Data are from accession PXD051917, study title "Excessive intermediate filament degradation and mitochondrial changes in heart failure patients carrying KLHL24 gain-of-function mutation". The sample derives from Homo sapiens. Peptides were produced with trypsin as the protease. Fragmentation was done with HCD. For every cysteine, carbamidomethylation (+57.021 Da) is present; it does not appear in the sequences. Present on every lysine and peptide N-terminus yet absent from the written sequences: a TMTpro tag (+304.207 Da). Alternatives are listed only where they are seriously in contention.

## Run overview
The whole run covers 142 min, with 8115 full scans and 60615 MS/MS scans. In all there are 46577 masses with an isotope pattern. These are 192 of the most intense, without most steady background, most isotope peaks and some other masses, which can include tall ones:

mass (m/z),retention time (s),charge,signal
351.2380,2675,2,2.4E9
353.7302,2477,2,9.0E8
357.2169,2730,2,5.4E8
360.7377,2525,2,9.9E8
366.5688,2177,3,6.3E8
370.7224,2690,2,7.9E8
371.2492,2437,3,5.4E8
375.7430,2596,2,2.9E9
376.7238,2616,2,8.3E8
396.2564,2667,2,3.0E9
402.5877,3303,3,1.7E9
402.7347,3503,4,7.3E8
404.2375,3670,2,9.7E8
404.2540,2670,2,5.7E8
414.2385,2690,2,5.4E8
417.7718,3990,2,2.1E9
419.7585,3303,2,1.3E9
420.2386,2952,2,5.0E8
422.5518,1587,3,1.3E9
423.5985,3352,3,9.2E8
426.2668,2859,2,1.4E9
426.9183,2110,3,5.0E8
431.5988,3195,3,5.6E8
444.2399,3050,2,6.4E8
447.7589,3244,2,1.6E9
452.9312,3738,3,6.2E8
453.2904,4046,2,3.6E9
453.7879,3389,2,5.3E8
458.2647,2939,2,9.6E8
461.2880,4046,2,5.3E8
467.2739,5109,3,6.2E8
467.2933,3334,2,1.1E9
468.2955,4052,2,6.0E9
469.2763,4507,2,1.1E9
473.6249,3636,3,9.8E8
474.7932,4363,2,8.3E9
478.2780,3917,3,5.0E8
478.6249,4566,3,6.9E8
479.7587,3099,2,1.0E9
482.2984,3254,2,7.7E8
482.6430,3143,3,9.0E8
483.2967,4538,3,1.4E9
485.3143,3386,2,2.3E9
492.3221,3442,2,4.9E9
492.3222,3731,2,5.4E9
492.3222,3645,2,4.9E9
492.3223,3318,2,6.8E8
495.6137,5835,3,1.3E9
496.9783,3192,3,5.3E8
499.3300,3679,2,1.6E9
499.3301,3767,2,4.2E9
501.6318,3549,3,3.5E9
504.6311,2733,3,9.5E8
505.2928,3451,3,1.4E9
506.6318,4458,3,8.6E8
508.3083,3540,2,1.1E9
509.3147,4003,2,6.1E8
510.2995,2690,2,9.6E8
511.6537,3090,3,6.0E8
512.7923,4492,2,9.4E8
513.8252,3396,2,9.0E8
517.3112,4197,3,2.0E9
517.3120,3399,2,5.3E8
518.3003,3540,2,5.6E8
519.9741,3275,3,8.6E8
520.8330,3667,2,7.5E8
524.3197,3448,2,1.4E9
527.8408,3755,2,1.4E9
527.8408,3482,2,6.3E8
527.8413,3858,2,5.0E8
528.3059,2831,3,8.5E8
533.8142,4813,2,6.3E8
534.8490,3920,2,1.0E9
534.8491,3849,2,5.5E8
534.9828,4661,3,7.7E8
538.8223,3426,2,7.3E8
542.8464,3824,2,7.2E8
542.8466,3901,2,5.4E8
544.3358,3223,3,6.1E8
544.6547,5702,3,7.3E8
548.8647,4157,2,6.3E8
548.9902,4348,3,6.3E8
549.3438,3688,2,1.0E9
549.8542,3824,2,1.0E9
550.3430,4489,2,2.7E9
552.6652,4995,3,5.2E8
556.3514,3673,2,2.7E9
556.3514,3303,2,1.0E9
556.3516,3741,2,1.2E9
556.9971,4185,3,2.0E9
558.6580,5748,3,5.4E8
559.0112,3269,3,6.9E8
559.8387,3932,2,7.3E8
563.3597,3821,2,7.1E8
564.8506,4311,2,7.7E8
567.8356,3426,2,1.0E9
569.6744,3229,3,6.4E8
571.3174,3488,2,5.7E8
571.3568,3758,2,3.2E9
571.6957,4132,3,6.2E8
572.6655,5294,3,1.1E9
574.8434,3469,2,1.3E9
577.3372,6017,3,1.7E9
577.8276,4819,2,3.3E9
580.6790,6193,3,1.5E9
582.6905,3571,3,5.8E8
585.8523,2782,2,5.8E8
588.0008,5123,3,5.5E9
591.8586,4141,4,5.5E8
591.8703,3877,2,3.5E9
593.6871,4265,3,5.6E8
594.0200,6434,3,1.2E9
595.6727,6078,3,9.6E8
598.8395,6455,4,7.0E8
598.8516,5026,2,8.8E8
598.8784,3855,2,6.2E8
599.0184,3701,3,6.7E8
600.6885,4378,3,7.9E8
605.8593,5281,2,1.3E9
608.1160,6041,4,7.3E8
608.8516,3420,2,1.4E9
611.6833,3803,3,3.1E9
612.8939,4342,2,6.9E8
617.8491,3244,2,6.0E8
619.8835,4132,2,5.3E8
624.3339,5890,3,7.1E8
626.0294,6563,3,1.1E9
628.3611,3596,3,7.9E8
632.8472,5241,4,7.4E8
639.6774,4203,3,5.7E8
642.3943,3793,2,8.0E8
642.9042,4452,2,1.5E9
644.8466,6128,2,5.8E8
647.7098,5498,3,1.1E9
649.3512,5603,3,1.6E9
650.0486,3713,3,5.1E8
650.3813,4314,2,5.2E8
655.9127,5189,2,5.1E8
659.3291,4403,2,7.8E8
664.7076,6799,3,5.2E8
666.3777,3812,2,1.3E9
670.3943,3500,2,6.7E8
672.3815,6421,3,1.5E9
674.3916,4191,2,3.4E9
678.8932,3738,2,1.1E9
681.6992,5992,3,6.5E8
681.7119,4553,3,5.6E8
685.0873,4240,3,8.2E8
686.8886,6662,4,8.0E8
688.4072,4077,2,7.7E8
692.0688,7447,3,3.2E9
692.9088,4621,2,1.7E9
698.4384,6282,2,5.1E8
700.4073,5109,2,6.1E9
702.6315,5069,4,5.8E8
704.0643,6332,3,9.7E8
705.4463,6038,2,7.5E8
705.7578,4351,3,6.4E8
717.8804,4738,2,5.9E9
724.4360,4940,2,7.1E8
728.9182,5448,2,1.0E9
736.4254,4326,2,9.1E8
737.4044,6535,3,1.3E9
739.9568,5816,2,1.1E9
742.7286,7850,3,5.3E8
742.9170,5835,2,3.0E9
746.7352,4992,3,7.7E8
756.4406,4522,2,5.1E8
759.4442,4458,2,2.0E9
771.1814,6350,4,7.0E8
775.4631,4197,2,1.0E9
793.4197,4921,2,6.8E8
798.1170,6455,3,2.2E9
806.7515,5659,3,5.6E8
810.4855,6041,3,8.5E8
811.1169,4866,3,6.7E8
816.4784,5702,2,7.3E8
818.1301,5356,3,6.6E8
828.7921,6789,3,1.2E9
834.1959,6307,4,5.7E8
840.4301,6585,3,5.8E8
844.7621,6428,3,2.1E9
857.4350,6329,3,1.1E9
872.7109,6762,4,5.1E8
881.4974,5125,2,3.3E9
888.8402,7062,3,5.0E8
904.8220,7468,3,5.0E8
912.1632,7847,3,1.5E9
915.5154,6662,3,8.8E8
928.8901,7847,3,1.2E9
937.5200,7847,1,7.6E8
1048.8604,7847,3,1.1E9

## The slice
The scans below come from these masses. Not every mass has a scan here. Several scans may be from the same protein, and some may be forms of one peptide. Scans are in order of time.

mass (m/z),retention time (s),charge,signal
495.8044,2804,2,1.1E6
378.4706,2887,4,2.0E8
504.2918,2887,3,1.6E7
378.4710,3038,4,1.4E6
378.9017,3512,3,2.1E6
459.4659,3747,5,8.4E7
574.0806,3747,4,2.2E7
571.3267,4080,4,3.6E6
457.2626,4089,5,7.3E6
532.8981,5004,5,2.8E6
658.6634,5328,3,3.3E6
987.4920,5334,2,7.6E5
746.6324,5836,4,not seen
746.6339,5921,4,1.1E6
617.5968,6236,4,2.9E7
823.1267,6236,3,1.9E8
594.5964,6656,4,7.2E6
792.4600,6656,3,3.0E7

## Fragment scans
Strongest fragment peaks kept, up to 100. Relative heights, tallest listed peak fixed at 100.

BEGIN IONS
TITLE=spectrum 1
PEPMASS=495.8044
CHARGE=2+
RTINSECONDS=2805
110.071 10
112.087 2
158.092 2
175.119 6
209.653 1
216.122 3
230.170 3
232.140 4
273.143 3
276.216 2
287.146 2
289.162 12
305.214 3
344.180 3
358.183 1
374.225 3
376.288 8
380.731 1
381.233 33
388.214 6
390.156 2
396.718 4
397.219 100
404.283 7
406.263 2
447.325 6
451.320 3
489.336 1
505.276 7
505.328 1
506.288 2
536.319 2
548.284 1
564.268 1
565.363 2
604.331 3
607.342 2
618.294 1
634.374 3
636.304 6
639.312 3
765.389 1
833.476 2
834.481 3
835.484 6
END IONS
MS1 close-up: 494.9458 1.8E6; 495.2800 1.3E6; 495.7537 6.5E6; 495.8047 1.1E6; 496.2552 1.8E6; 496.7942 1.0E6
Candidates:
1. IAQAAGR (0.55)
Protein: Disco-interacting protein 2 homolog B (DIP2B, Q9P265) (or a close relative), if the peptide is right
Annotated peaks: 112.09 = Imm-R-NH3 | 158.09 = y1-NH3 | 175.12 = y1 | 232.14 = y2 | 305.21 = cleaved tag | 489.34 = b2

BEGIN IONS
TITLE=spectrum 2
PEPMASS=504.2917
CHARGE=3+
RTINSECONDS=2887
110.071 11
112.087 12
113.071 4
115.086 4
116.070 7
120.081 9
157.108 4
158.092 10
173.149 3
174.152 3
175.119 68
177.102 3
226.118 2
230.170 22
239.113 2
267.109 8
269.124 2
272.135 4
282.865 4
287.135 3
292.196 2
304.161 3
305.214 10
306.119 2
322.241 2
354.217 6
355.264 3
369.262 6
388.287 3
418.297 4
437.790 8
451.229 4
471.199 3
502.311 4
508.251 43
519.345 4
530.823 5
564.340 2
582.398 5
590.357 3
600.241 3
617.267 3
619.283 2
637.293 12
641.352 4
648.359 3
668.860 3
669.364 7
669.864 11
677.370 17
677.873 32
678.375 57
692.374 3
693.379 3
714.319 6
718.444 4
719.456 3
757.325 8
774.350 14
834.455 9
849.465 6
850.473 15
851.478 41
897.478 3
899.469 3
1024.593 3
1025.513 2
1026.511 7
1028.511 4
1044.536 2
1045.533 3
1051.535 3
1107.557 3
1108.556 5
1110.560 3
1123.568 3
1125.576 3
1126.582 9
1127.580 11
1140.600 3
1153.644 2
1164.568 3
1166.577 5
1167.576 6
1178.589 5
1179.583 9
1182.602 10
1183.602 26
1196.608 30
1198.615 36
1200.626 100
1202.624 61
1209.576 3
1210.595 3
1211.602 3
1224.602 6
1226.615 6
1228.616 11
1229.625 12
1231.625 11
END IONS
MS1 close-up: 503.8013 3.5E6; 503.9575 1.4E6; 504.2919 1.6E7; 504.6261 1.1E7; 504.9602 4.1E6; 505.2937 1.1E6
Candidates:
1. KHEGFER (0.99)
Protein: Spectrin alpha chain, non-erythrocytic 1 (SPTAN1, Q13813)
Annotated peaks: 110.07 = Imm-H | 112.09 = Imm-R-NH3 | 120.08 = Imm-F | 157.11 = y1-H2O | 158.09 = y1-NH3 | 175.12 = y1 | 226.12 = y3^2 | 287.14 = y2-NH3 | 304.16 = y2 | 305.21 = cleaved tag | 369.26 = b1^2 | 437.79 = b2^2 | 451.23 = y3 | 471.20 = int HEGF | 502.31 = b3^2 | 508.25 = y4 | 530.82 = b4^2 | 619.28 = y5-H2O | 637.29 = y5 | 757.33 = y6-NH3 | 774.35 = y6

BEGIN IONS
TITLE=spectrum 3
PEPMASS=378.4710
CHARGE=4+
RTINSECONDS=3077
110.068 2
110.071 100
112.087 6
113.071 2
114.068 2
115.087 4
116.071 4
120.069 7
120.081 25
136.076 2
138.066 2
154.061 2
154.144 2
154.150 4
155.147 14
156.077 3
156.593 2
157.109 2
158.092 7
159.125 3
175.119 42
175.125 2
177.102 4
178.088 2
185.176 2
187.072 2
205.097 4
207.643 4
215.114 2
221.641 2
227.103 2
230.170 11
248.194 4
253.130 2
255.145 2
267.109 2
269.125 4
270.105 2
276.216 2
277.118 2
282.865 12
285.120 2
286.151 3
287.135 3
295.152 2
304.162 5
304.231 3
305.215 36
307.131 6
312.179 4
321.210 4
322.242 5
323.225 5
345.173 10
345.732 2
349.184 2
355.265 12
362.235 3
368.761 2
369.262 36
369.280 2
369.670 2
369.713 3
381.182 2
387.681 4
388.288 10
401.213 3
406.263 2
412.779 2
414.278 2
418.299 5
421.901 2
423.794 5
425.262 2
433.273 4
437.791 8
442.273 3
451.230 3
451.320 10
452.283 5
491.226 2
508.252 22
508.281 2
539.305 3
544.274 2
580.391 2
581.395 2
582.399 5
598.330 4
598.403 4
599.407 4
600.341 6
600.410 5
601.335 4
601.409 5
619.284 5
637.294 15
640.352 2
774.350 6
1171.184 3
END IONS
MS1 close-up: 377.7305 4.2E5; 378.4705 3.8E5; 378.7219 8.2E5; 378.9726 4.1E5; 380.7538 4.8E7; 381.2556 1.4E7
Same neutral mass as scan 2, at another charge, but 3 min later. The peaks in common include that scan's b1^2, b2^2, y1, y2, y3, y4, y5 and y6.
Candidates:
1. KHEGFER (0.99)
Protein: Spectrin alpha chain, non-erythrocytic 1 (SPTAN1, Q13813)
Annotated peaks: 110.07 = Imm-H | 112.09 = Imm-R-NH3 | 120.08 = Imm-F | 157.11 = y1-H2O | 158.09 = y1-NH3 | 175.12 = y1 | 177.10 = int GF-CO | 187.07 = int EG | 205.10 = int GF | 267.11 = int HE | 277.12 = int FE | 286.15 = y2-H2O | 287.14 = y2-NH3 | 304.16 = y2 | 305.22 = cleaved tag | 369.26 = b1^2 | 387.68 = y6^2 | 437.79 = b2^2 | 451.23 = y3 | 491.23 = y4-NH3 | 508.25 = y4 | 619.28 = y5-H2O | 637.29 = y5 | 774.35 = y6

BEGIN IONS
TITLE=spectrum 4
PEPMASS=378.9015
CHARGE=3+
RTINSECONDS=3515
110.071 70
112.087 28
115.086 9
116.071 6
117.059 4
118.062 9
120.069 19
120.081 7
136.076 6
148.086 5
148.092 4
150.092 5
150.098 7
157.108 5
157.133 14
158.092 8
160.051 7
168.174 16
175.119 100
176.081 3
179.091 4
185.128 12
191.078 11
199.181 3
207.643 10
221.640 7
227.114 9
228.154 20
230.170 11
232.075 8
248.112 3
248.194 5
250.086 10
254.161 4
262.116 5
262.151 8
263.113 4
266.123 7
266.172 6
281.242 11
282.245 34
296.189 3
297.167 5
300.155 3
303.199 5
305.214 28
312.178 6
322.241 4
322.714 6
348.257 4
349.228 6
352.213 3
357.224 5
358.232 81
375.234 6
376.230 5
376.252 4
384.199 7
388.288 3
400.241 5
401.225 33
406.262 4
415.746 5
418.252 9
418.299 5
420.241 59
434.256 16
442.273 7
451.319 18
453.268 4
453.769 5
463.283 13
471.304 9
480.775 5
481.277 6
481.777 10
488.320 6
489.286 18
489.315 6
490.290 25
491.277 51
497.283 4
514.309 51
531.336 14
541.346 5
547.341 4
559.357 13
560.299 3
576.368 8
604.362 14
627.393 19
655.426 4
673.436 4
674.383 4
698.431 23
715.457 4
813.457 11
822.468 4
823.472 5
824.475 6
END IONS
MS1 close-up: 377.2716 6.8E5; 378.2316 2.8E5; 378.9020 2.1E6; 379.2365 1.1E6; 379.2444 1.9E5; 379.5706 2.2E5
Candidates:
1. DALLSRR (0.98)
Protein: Spectrin alpha chain, non-erythrocytic 1 (SPTAN1, Q13813)
Annotated peaks: 112.09 = Imm-R-NH3 | 157.11 = y1-H2O | 157.13 = int AL-CO | 158.09 = y1-NH3 | 175.12 = y1 | 185.13 = int AL | 266.17 = y4^2 | 305.21 = cleaved tag | 322.71 = y5^2 | 349.23 = y6-H2O^2 | 357.22 = int LSR | 358.23 = y6^2 | 400.24 = y3-H2O | 401.23 = y3-NH3 | 418.25 = y3 | 420.24 = b1 | 463.28 = a2 | 491.28 = b2 | 514.31 = y4-NH3 | 531.34 = y4 | 576.37 = a3 | 604.36 = b3 | 627.39 = y5-NH3 | 698.43 = y6-NH3 | 715.46 = y6

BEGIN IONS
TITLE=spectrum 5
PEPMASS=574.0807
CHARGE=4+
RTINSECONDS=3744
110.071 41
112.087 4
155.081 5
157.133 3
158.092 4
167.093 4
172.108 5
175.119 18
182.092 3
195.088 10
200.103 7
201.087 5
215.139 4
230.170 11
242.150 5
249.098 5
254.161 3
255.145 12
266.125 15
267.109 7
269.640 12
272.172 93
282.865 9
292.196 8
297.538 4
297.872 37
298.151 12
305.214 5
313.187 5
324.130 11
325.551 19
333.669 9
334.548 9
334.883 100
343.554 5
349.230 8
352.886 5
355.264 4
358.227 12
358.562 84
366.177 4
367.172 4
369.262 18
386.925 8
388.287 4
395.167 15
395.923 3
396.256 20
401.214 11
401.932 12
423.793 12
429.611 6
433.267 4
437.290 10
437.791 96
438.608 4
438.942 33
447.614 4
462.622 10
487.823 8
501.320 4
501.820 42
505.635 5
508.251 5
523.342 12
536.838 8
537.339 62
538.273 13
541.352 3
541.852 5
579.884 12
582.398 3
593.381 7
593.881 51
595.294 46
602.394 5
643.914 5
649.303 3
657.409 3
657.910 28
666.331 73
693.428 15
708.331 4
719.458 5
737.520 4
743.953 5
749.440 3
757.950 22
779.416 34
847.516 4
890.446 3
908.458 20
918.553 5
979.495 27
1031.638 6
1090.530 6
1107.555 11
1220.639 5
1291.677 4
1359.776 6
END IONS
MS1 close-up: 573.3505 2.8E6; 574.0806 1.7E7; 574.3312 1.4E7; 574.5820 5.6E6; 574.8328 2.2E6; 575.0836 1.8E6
Candidates:
1. KHQALQAEIAGHEPR (0.99)
Protein: Spectrin alpha chain, non-erythrocytic 1 (SPTAN1, Q13813)
Annotated peaks: 110.07 = Imm-H | 112.09 = Imm-R-NH3 | 158.09 = y1-NH3 | 167.09 = int GH-CO | 172.11 = int QA-CO | 175.12 = y1 | 195.09 = int GH | 200.10 = int QA | 201.09 = int AE | 242.15 = int LQ | 249.10 = int HE-H2O | 254.16 = y2-H2O | 255.15 = y2-NH3 | 266.13 = int HQ | 267.11 = int HE | 269.64 = y4^2 | 272.17 = y2 | 292.20 = b2^3 | 298.15 = y5^2 | 305.21 = cleaved tag | 313.19 = int QAL | 324.13 = int GHE | 333.67 = y6^2 | 334.88 = b3^3 | 358.56 = b4^3 | 369.26 = b1^2 | 395.17 = int AGHE | 396.26 = b5^3 | 401.21 = y3 | 437.79 = b2^2 | 438.94 = b6^3 | 462.62 = b7^3 | 501.82 = b3^2 | 505.64 = b8^3 | 537.34 = b4^2 | 538.27 = y4 | 593.88 = b5^2 | 595.29 = y5 | 649.30 = y6-NH3 | 657.91 = b6^2 | 666.33 = y6 | 693.43 = b7^2 | 737.52 = b1 | 749.44 = b8-NH3^2 | 757.95 = b8^2 | 779.42 = y7 | 890.45 = y8-H2O | 908.46 = y8 | 979.50 = y9 | 1090.53 = y10-NH3 | 1107.56 = y10 | 1220.64 = y11 | 1291.68 = y12

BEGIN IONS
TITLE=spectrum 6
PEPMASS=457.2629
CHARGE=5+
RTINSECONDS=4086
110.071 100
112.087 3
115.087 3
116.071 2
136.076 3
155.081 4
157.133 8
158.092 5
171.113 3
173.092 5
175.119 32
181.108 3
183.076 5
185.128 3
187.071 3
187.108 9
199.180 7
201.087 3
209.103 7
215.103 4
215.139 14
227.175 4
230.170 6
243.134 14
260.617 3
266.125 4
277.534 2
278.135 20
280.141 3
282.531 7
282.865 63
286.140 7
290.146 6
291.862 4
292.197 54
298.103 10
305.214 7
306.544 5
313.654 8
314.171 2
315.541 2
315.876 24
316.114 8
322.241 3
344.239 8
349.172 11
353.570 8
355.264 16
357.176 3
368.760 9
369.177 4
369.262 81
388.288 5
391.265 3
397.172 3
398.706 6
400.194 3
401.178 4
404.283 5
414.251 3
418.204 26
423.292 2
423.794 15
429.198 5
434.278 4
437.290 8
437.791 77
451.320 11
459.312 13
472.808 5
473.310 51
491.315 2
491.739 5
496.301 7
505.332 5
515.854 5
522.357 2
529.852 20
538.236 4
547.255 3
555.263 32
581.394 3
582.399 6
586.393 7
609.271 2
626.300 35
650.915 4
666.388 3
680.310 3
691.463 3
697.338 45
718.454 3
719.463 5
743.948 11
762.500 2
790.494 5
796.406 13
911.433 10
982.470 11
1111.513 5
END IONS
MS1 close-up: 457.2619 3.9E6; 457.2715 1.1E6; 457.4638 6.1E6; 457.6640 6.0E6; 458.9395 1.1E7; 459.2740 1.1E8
Candidates:
1. KHALLEADVAAHQDR (0.99)
Protein: Spectrin alpha chain, non-erythrocytic 1 (SPTAN1, Q13813)
Annotated peaks: 110.07 = Imm-H | 112.09 = Imm-R-NH3 | 157.13 = int AL-CO | 158.09 = y1-NH3 | 171.11 = int VA | 173.09 = int EA-CO | 175.12 = y1 | 181.11 = int HA-CO | 183.08 = int EA-H2O | 185.13 = int AL | 187.07 = int AD | 187.11 = int DV-CO | 199.18 = int LL-CO | 201.09 = int EA | 209.10 = int HA | 215.10 = int DV | 215.14 = int LE-CO | 227.18 = int LL | 243.13 = int LE | 266.13 = int HQ | 278.14 = y4^2 | 280.14 = int AAH | 286.14 = int ADV | 290.15 = y2 | 292.20 = b2^3 | 298.10 = int EAD-H2O | 305.21 = cleaved tag | 313.65 = y5^2 | 314.17 = int LEA | 315.88 = b3^3 | 316.11 = int EAD | 349.17 = y6^2 | 353.57 = b4^3 | 357.18 = int ADVA | 369.26 = b1^2 | 391.27 = b5^3 | 398.71 = y7^2 | 400.19 = y3-H2O | 401.18 = y3-NH3 | 418.20 = y3 | 429.20 = int LEAD | 434.28 = b6^3 | 437.79 = b2^2 | 473.31 = b3^2 | 491.74 = y9^2 | 496.30 = b8^3 | 529.85 = b4^2 | 538.24 = y4-NH3 | 547.26 = y10-H2O^2 | 555.26 = y4 | 586.39 = b5^2 | 609.27 = y5-NH3 | 626.30 = y5 | 650.92 = b6^2 | 680.31 = y6-NH3 | 697.34 = y6 | 743.95 = b8^2 | 796.41 = y7 | 911.43 = y8 | 982.47 = y9 | 1111.51 = y10

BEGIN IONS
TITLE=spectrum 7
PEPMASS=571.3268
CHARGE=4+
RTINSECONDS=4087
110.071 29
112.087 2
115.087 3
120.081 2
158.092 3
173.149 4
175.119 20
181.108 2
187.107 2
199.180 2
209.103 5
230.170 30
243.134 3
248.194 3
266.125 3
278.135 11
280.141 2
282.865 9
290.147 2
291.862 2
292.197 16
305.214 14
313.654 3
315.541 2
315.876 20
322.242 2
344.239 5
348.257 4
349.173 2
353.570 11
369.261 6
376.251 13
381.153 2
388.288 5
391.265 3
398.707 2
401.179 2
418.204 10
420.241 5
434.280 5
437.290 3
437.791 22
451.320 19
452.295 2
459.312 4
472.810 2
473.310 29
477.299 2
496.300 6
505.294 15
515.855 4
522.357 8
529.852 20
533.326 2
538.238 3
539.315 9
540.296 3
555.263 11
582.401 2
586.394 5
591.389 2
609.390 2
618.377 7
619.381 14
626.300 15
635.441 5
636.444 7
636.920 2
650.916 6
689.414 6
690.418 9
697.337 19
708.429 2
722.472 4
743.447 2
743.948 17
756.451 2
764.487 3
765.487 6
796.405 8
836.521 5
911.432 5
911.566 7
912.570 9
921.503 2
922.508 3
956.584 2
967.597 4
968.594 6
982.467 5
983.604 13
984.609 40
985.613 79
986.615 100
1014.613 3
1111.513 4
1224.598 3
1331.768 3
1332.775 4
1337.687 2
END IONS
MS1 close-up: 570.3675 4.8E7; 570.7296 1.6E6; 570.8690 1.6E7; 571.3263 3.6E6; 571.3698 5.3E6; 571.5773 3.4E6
Same neutral mass as scan 6, in a different charge state and at about the same time. Recurring here: that scan's y5^2, y6, y6^2, y7, y7^2, y8, y9 and y10.
Candidates:
1. KHALLEADVAAHQDR (0.99)
Protein: Spectrin alpha chain, non-erythrocytic 1 (SPTAN1, Q13813)
Annotated peaks: 110.07 = Imm-H | 112.09 = Imm-R-NH3 | 158.09 = y1-NH3 | 175.12 = y1 | 278.14 = y4^2 | 280.14 = int AAH | 290.15 = y2 | 292.20 = b2^3 | 305.21 = cleaved tag | 313.65 = y5^2 | 315.88 = b3^3 | 349.17 = y6^2 | 353.57 = b4^3 | 369.26 = b1^2 | 381.15 = int HQD | 391.27 = b5^3 | 398.71 = y7^2 | 401.18 = y3-NH3 | 418.20 = y3 | 434.28 = b6^3 | 437.79 = b2^2 | 473.31 = b3^2 | 496.30 = b8^3 | 529.85 = b4^2 | 538.24 = y4-NH3 | 555.26 = y4 | 586.39 = b5^2 | 626.30 = y5 | 650.92 = b6^2 | 697.34 = y6 | 743.95 = b8^2 | 796.41 = y7 | 911.43 = y8 | 982.47 = y9 | 1111.51 = y10 | 1224.60 = y11 | 1337.69 = y12

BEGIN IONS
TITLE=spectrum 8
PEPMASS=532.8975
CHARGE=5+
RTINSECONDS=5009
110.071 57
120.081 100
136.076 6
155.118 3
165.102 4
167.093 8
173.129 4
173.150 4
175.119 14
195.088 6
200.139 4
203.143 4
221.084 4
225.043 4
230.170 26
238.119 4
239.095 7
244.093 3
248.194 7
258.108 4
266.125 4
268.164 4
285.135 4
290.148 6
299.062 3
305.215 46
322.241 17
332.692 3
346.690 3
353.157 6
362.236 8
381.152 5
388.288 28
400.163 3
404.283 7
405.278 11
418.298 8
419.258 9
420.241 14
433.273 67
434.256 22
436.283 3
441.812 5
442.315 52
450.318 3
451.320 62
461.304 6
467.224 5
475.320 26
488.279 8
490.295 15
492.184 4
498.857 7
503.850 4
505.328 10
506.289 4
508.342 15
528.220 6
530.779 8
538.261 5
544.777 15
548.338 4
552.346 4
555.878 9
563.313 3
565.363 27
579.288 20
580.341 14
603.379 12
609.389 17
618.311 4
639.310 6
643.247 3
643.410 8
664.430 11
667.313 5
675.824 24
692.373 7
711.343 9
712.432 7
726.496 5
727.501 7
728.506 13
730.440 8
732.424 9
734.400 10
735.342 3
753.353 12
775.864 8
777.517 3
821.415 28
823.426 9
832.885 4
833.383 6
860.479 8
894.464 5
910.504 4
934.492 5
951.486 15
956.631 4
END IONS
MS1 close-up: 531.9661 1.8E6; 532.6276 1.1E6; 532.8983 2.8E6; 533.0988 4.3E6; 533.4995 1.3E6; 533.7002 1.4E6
Candidates:
1. QFQDAGHFDAENIKK (0.99)
Protein: Spectrin alpha chain, non-erythrocytic 1 (SPTAN1, Q13813)
Annotated peaks: 110.07 = Imm-H | 120.08 = Imm-F | 167.09 = int GH-CO | 195.09 = int GH | 244.09 = int QD | 266.13 = int AGH | 285.14 = int HF | 305.22 = cleaved tag | 381.15 = int DAGH | 400.16 = int HFD | 405.28 = a1 | 433.27 = b1 | 442.32 = y2^2 | 451.32 = y1 | 498.86 = y3^2 | 544.78 = b7^2 | 552.35 = a2 | 555.88 = y4^2 | 563.31 = b2-NH3 | 580.34 = b2 | 618.31 = b8^2 | 667.31 = b9-NH3^2 | 675.82 = b9^2 | 711.34 = b10^2 | 775.86 = b11^2 | 823.43 = b4 | 832.89 = b12^2 | 833.38 = b12^2 isotope | 894.46 = b5 | 951.49 = b6

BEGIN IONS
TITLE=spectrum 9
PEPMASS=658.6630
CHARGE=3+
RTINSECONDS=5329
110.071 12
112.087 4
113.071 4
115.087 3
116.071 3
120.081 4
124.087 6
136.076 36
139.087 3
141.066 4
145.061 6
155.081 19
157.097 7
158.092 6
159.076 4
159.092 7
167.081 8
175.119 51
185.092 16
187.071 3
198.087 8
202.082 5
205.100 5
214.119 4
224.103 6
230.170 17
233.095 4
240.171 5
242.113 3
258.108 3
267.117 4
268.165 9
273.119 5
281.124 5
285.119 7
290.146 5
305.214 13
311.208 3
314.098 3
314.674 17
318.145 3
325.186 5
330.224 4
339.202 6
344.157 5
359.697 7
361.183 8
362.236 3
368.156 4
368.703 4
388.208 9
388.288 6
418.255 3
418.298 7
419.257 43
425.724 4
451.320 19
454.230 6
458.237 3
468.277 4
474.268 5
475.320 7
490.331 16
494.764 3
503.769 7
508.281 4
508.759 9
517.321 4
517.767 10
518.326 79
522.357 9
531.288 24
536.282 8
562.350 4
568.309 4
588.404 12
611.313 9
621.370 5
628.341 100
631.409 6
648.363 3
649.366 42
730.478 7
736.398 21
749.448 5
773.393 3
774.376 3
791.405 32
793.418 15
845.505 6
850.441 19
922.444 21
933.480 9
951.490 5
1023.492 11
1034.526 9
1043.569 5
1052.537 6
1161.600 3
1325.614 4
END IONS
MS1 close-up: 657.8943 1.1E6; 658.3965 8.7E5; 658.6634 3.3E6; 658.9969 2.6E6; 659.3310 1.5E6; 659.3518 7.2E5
Candidates:
1. NVMSGGTTMYPGIADR (0.99)
Protein: Actin, alpha skeletal muscle (ACTA1, P68133)
Annotated peaks: 112.09 = Imm-R-NH3 | 136.08 = Imm-Y | 141.07 = int GT-H2O | 145.06 = int SG | 155.08 = int PG | 158.09 = y1-NH3 | 159.08 = int GT | 175.12 = y1 | 187.07 = int AD | 202.08 = int SGG | 205.10 = int TM-CO | 233.10 = int TM | 268.17 = int PGI | 273.12 = y2-NH3 | 290.15 = y2 | 305.21 = cleaved tag | 314.67 = y6^2 | 318.15 = int YPG | 339.20 = int PGIA | 344.16 = y3-NH3 | 361.18 = y3 | 419.26 = b1 | 454.23 = int PGIAD | 474.27 = y4 | 490.33 = a2 | 518.33 = b2 | 531.29 = y5 | 611.31 = y6-NH3 | 621.37 = a3 | 628.34 = y6 | 649.37 = b3 | 736.40 = b4 | 773.39 = y7-H2O | 774.38 = y7-NH3 | 791.41 = y7 | 793.42 = b5 | 850.44 = b6 | 922.44 = y8 | 933.48 = b7-H2O | 951.49 = b7 | 1023.49 = y9 | 1034.53 = b8-H2O | 1052.54 = b8 | 1325.61 = y13

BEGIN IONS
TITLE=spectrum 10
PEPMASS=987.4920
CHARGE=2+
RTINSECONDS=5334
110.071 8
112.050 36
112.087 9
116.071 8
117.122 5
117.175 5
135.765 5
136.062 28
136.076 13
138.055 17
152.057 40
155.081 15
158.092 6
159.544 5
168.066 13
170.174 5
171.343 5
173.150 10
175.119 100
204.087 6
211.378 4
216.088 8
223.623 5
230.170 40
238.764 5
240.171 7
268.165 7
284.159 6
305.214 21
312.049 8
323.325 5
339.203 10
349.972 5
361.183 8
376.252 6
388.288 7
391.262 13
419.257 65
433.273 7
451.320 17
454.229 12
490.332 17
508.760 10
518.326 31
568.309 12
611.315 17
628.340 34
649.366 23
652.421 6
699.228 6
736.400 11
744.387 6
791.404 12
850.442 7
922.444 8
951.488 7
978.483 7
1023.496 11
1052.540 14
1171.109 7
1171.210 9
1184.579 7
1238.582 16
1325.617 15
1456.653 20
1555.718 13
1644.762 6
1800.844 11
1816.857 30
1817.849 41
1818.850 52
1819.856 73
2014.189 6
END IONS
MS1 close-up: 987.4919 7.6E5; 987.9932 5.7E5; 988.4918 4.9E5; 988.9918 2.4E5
The same neutral mass as scan 9, at another charge and at about the same time. Recurring here: that scan's b8, y1, y3, y6, y7, y8, y9 and y13.
Candidates:
1. NVMSGGTTMYPGIADR (0.99)
Protein: Actin, alpha skeletal muscle (ACTA1, P68133)
Annotated peaks: 112.09 = Imm-R-NH3 | 136.08 = Imm-Y | 155.08 = int PG | 158.09 = y1-NH3 | 175.12 = y1 | 268.17 = int PGI | 305.21 = cleaved tag | 339.20 = int PGIA | 361.18 = y3 | 391.26 = a1 | 419.26 = b1 | 454.23 = int PGIAD | 490.33 = a2 | 518.33 = b2 | 611.32 = y6-NH3 | 628.34 = y6 | 649.37 = b3 | 736.40 = b4 | 791.40 = y7 | 850.44 = b6 | 922.44 = y8 | 951.49 = b7 | 978.48 = p-H2O^2 | 1023.50 = y9 | 1052.54 = b8 | 1238.58 = y12 | 1325.62 = y13 | 1456.65 = y14 | 1555.72 = y15

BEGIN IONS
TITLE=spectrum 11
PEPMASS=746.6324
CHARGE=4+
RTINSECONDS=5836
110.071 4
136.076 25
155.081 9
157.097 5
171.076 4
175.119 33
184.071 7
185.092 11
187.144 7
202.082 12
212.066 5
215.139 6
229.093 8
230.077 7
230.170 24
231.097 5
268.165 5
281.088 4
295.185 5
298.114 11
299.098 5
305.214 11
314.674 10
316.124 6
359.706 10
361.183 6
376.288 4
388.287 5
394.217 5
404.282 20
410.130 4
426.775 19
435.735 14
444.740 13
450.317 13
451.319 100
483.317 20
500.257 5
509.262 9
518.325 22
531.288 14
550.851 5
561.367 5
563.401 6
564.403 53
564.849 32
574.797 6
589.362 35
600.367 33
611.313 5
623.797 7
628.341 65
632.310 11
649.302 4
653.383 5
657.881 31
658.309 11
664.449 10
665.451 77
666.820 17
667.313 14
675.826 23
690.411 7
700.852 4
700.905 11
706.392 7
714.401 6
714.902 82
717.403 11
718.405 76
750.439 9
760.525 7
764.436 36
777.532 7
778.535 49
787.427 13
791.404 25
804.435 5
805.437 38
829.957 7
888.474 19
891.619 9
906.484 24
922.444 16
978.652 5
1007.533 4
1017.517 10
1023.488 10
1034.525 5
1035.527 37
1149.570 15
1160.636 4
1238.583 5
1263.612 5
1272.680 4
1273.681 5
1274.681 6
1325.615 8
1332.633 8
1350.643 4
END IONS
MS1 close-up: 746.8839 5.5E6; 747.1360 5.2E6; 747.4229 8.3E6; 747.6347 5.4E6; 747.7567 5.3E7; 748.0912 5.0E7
Relative to scan 10, this peptide measures about 1009.53 Da heavier. Shared peaks include scan 10's y1, y3, y6, y7, y8, y9, y12 and y13.
Candidates:
1. KDLYAN[Deamidated]NVMSGGTTMYPGIADR (0.95)
Protein: Actin, alpha skeletal muscle (ACTA1, P68133)
Annotated peaks: 136.08 = Imm-Y | 175.12 = y1 | 184.07 = int SGG-H2O | 202.08 = int SGG | 268.17 = int PGI | 305.21 = cleaved tag | 314.67 = y6^2 | 361.18 = y3 | 426.78 = b2^2 | 483.32 = b3^2 | 531.29 = y5 | 564.85 = b4^2 | 600.37 = b5^2 | 611.31 = y6-NH3 | 628.34 = y6 | 657.88 = b6^2 | 706.39 = b7-NH3^2 | 714.90 = b7^2 | 764.44 = b8^2 | 791.40 = y7 | 829.96 = b9^2 | 922.44 = y8 | 1023.49 = y9 | 1238.58 = y12 | 1325.62 = y13

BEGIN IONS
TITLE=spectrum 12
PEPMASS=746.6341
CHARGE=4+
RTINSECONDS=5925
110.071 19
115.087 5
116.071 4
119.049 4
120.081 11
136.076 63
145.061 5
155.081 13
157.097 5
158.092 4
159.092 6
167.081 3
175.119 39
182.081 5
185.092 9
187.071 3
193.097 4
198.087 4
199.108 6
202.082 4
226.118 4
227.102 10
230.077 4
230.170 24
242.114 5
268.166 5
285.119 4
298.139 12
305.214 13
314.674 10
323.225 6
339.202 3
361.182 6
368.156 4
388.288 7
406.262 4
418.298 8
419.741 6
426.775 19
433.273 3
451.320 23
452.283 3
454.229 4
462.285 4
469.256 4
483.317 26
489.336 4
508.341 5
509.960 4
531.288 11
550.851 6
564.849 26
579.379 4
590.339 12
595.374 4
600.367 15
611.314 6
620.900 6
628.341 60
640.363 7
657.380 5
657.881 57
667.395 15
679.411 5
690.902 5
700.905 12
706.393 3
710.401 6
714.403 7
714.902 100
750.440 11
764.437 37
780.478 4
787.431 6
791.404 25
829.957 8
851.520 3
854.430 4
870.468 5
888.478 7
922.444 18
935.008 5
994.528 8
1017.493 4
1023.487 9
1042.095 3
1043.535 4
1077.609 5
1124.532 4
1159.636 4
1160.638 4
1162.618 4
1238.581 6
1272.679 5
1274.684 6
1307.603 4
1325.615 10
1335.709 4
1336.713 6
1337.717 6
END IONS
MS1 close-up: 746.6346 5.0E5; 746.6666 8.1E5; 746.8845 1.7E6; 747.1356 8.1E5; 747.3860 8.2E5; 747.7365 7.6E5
Same precursor as scan 11. Recurring here: that scan's y5, y6, y6^2, y7, y8, y9, y12 and y13.
Candidates:
1. KDLYAN[Deamidated]NVMSGGTTMYPGIADR (0.90)
2. KDLYANN[Deamidated]VMSGGTTMYPGIADR (0.10)
Localization is not certain.
Protein: Actin, alpha skeletal muscle (ACTA1, P68133)
Annotated peaks for the first candidate: 136.08 = Imm-Y | 145.06 = int SG | 155.08 = int PG | 158.09 = y1-NH3 | 175.12 = y1 | 187.07 = int AN[Deamidated] | 202.08 = int SGG | 230.08 = int N[Deamidated]N | 268.17 = int PGI | 305.21 = cleaved tag | 314.67 = y6^2 | 339.20 = int PGIA | 361.18 = y3 | 426.78 = b2^2 | 454.23 = int PGIAD | 483.32 = b3^2 | 531.29 = y5 | 564.85 = b4^2 | 600.37 = b5^2 | 611.31 = y6-NH3 | 628.34 = y6 | 657.88 = b6^2 | 706.39 = b7-NH3^2 | 714.90 = b7^2 | 764.44 = b8^2 | 791.40 = y7 | 829.96 = b9^2 | 922.44 = y8 | 1023.49 = y9 | 1124.53 = y10 | 1238.58 = y12 | 1307.60 = y13-H2O | 1325.62 = y13

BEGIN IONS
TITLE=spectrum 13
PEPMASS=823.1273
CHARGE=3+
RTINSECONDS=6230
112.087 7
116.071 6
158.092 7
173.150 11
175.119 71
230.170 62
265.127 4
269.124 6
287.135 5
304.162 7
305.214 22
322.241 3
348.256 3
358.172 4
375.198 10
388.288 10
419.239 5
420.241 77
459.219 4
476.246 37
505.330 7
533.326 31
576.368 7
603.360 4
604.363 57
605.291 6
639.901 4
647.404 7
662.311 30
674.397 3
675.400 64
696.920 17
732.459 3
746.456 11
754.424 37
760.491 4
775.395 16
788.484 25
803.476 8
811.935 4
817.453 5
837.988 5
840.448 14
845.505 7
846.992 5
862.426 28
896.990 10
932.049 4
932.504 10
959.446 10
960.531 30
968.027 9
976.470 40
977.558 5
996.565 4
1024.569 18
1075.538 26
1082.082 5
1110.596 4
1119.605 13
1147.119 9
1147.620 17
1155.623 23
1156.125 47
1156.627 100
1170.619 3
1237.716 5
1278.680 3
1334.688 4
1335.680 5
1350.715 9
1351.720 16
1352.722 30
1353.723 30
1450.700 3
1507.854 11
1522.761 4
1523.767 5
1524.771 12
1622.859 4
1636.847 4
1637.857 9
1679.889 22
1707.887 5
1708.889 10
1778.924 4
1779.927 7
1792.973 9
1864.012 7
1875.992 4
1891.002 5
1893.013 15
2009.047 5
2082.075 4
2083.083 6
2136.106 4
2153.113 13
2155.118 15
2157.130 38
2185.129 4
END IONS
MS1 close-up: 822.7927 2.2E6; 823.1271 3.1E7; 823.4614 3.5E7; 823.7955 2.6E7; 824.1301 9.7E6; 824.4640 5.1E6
Candidates:
1. DLAALGDKVNSLGETAER (0.99)
Protein: Spectrin alpha chain, non-erythrocytic 1 (SPTAN1, Q13813)
Annotated peaks: 112.09 = Imm-R-NH3 | 158.09 = y1-NH3 | 175.12 = y1 | 287.14 = y2-NH3 | 304.16 = y2 | 305.21 = cleaved tag | 358.17 = y3-NH3 | 375.20 = y3 | 420.24 = b1 | 459.22 = y4-NH3 | 476.25 = y4 | 505.33 = a2 | 533.33 = b2 | 576.37 = a3 | 604.36 = b3 | 605.29 = y5 | 647.40 = a4 | 662.31 = y6 | 675.40 = b4 | 696.92 = b8^2 | 746.46 = b9^2 | 754.42 = y11^2 | 760.49 = a5 | 775.40 = y7 | 788.48 = b5 | 803.48 = b10^2 | 811.94 = y12^2 | 817.45 = p-NH3^3 | 837.99 = b11-H2O^2 | 840.45 = y13^2 | 845.51 = b6 | 846.99 = b11^2 | 862.43 = y8 | 896.99 = y14^2 | 932.05 = b13^2 | 932.50 = y15^2 | 959.45 = y9-NH3 | 960.53 = b7 | 968.03 = y16^2 | 976.47 = y9 | 996.57 = b14^2 | 1024.57 = y17^2 | 1075.54 = y10 | 1507.85 = y11 | 1622.86 = y12 | 1679.89 = y13 | 1792.97 = y14 | 1864.01 = y15

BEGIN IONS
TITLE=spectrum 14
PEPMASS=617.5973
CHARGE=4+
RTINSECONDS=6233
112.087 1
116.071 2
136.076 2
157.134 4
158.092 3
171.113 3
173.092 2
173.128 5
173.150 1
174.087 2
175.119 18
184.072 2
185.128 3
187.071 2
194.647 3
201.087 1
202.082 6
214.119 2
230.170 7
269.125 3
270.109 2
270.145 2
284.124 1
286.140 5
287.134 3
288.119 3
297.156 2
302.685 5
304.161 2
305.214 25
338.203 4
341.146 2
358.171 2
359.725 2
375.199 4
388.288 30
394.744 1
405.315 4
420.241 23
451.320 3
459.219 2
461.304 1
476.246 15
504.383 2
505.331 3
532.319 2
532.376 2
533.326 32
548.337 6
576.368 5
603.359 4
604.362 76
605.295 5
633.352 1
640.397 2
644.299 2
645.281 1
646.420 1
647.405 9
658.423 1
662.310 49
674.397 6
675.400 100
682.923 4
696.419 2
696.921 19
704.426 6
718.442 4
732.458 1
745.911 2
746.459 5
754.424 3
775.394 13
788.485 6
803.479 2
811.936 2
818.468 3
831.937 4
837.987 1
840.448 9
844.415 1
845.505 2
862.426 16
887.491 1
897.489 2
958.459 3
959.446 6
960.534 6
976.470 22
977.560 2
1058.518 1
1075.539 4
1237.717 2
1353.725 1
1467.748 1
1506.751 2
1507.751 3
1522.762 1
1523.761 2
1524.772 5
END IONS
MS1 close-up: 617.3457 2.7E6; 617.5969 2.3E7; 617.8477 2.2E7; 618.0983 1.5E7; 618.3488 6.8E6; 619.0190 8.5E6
The same neutral mass as scan 13, at another charge and at about the same time. The peaks in common include scan 13's y6, y7, y8, y9, y10, y11^2, y12^2 and y13^2.
Candidates:
1. DLAALGDKVNSLGETAER (0.99)
Protein: Spectrin alpha chain, non-erythrocytic 1 (SPTAN1, Q13813)
Annotated peaks: 112.09 = Imm-R-NH3 | 157.13 = int LA-CO | 158.09 = y1-NH3 | 171.11 = int LG | 173.09 = int TA | 174.09 = int NS-CO | 175.12 = y1 | 184.07 = int NS-H2O | 185.13 = int LA | 187.07 = int GE | 201.09 = int AE | 202.08 = int NS | 214.12 = int VN | 270.11 = int GET-H2O | 286.14 = int LGD | 287.13 = y2-NH3 | 288.12 = int GET | 304.16 = y2 | 305.21 = cleaved tag | 358.17 = y3-NH3 | 375.20 = y3 | 420.24 = b1 | 459.22 = y4-NH3 | 476.25 = y4 | 504.38 = int KV-CO | 505.33 = a2 | 532.38 = int KV | 533.33 = b2 | 548.34 = int DK | 576.37 = a3 | 604.36 = b3 | 605.30 = y5 | 644.30 = y6-H2O | 645.28 = y6-NH3 | 646.42 = int KVN | 647.41 = a4 | 662.31 = y6 | 675.40 = b4 | 696.92 = b8^2 | 704.43 = int GDKV | 718.44 = int LGDK | 745.91 = y11-NH3^2 | 746.46 = b9^2 | 754.42 = y11^2 | 775.39 = y7 | 788.49 = b5 | 803.48 = b10^2 | 811.94 = y12^2 | 831.94 = y13-NH3^2 | 837.99 = b11-H2O^2 | 840.45 = y13^2 | 844.42 = y8-H2O | 845.51 = b6 | 862.43 = y8 | 958.46 = y9-H2O | 959.45 = y9-NH3 | 960.53 = b7 | 976.47 = y9 | 1058.52 = y10-NH3 | 1075.54 = y10

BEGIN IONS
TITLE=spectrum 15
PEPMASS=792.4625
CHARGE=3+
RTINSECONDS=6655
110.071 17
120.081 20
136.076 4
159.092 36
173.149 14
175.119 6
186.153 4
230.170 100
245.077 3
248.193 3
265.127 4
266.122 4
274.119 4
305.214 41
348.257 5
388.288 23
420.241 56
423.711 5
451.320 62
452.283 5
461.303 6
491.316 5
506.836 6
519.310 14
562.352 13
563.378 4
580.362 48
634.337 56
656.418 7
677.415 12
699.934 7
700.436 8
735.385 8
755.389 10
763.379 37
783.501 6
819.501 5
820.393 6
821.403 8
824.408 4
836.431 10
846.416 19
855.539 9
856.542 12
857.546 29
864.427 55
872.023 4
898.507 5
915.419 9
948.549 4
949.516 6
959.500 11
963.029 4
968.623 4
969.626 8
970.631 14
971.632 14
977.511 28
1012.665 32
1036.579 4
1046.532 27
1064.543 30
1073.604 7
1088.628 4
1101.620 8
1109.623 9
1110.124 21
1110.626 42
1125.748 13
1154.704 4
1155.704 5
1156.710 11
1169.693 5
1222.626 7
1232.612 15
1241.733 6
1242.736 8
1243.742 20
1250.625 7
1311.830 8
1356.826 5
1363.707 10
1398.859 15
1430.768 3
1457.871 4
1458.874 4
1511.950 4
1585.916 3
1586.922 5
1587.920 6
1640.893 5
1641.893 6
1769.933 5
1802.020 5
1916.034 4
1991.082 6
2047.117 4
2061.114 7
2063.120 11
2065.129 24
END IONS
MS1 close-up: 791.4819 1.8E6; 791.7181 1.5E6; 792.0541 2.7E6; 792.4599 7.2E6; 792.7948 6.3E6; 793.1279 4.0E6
Candidates:
1. DVDETISWIKEK (0.99)
Protein: Spectrin alpha chain, non-erythrocytic 1 (SPTAN1, Q13813)
Annotated peaks: 159.09 = Imm-W | 245.08 = int DE | 274.12 = int SW | 305.21 = cleaved tag | 420.24 = b1 | 451.32 = y1 | 491.32 = a2 | 506.84 = y3^2 | 519.31 = b2 | 562.35 = y2-H2O | 563.38 = y4^2 | 580.36 = y2 | 634.34 = b3 | 656.42 = y5^2 | 699.93 = y6^2 | 700.44 = y6^2 isotope | 735.39 = a4 | 763.38 = b4 | 819.50 = int SWIK | 836.43 = a5 | 846.42 = b5-H2O | 864.43 = b5 | 898.51 = b10^2 | 949.52 = a6 | 959.50 = b6-H2O | 963.03 = b11^2 | 977.51 = b6 | 1012.67 = y3 | 1046.53 = b7-H2O | 1064.54 = b7 | 1125.75 = y4 | 1222.63 = a8 | 1232.61 = b8-H2O | 1250.63 = b8 | 1311.83 = y5 | 1363.71 = b9 | 1398.86 = y6 | 1511.95 = y7

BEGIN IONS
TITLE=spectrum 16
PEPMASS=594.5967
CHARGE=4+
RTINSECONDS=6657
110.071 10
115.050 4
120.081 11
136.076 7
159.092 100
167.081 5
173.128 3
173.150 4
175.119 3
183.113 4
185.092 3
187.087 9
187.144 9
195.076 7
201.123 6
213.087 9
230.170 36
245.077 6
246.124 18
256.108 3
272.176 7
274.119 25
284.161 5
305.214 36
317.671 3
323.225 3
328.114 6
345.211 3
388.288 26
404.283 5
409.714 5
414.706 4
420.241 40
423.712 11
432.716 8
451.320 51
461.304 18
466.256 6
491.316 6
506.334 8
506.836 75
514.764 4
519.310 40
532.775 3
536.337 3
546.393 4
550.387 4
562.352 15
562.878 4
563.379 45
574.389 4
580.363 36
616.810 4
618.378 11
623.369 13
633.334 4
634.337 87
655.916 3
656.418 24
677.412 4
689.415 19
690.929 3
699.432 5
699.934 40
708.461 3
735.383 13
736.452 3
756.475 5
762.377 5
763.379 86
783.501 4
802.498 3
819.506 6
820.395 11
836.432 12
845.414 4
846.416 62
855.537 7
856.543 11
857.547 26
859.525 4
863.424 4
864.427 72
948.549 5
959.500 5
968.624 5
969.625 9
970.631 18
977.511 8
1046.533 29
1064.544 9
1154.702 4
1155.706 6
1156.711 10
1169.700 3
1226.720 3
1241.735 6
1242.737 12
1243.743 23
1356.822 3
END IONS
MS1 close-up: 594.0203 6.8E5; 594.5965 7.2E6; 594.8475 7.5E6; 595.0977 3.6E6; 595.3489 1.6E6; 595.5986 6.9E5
Same neutral mass as scan 15, at another charge and at about the same time. The peaks in common include that scan's b6, b7, y1, y2, y3^2, y4^2, y5^2 and y6^2.
Candidates:
1. DVDETISWIKEK (0.99)
Protein: Spectrin alpha chain, non-erythrocytic 1 (SPTAN1, Q13813)
Annotated peaks: 159.09 = Imm-W | 173.13 = int IS-CO | 183.11 = int IS-H2O | 201.12 = int IS | 245.08 = int DE | 246.12 = int SW-CO | 256.11 = int SW-H2O | 274.12 = int SW | 305.21 = cleaved tag | 420.24 = b1 | 451.32 = y1 | 491.32 = a2 | 506.84 = y3^2 | 519.31 = b2 | 546.39 = int IK | 562.35 = y2-H2O | 563.38 = y4^2 | 580.36 = y2 | 634.34 = b3 | 656.42 = y5^2 | 690.93 = y6-H2O^2 | 699.93 = y6^2 | 735.38 = a4 | 756.48 = y7^2 | 763.38 = b4 | 819.51 = int SWIK | 836.43 = a5 | 846.42 = b5-H2O | 864.43 = b5 | 959.50 = b6-H2O | 977.51 = b6 | 1046.53 = b7-H2O | 1064.54 = b7
Another precursor seems to contribute: VVDALGNAIDGK/3 at m/z 594.02, with 618.38 = b3 | 623.37 = y3 | 689.42 = b4 | 736.45 = y4 | 802.50 = b5 | 859.53 = b6

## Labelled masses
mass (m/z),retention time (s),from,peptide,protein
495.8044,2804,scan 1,IAQAAGR (uncertain),"DIP2B (or a close relative), if the peptide is right"
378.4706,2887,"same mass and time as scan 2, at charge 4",KHEGFER,SPTAN1
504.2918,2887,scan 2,KHEGFER,SPTAN1
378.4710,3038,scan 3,KHEGFER,SPTAN1
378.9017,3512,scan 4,DALLSRR,SPTAN1
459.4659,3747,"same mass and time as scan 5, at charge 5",KHQALQAEIAGHEPR,SPTAN1
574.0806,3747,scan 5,KHQALQAEIAGHEPR,SPTAN1
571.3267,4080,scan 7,KHALLEADVAAHQDR,SPTAN1
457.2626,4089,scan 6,KHALLEADVAAHQDR,SPTAN1
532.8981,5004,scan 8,QFQDAGHFDAENIKK,SPTAN1
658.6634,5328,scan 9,NVMSGGTTMYPGIADR,ACTA1
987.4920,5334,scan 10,NVMSGGTTMYPGIADR,ACTA1
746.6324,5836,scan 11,KDLYAN[Deamidated]NVMSGGTTMYPGIADR,ACTA1
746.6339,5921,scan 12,KDLYAN[Deamidated]NVMSGGTTMYPGIADR (site uncertain),ACTA1
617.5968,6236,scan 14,DLAALGDKVNSLGETAER,SPTAN1
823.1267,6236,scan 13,DLAALGDKVNSLGETAER,SPTAN1
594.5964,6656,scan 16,DVDETISWIKEK,SPTAN1
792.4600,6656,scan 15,DVDETISWIKEK,SPTAN1

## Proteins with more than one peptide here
- Scans 2, 3, 4, 5, 6, 7, 8, 13, 14, 15 and 16: 7 peptides of Spectrin alpha chain, non-erythrocytic 1 (SPTAN1, Q13813). These scans cover residues 263-274, 549-555, 719-733, 743-757, 825-839 and 1274-1298 of its 2472 residues.
- Scans 9, 10, 11 and 12: 2 peptides of Actin, alpha skeletal muscle (ACTA1, P68133). These scans cover residues 293-314 of its 377 residues.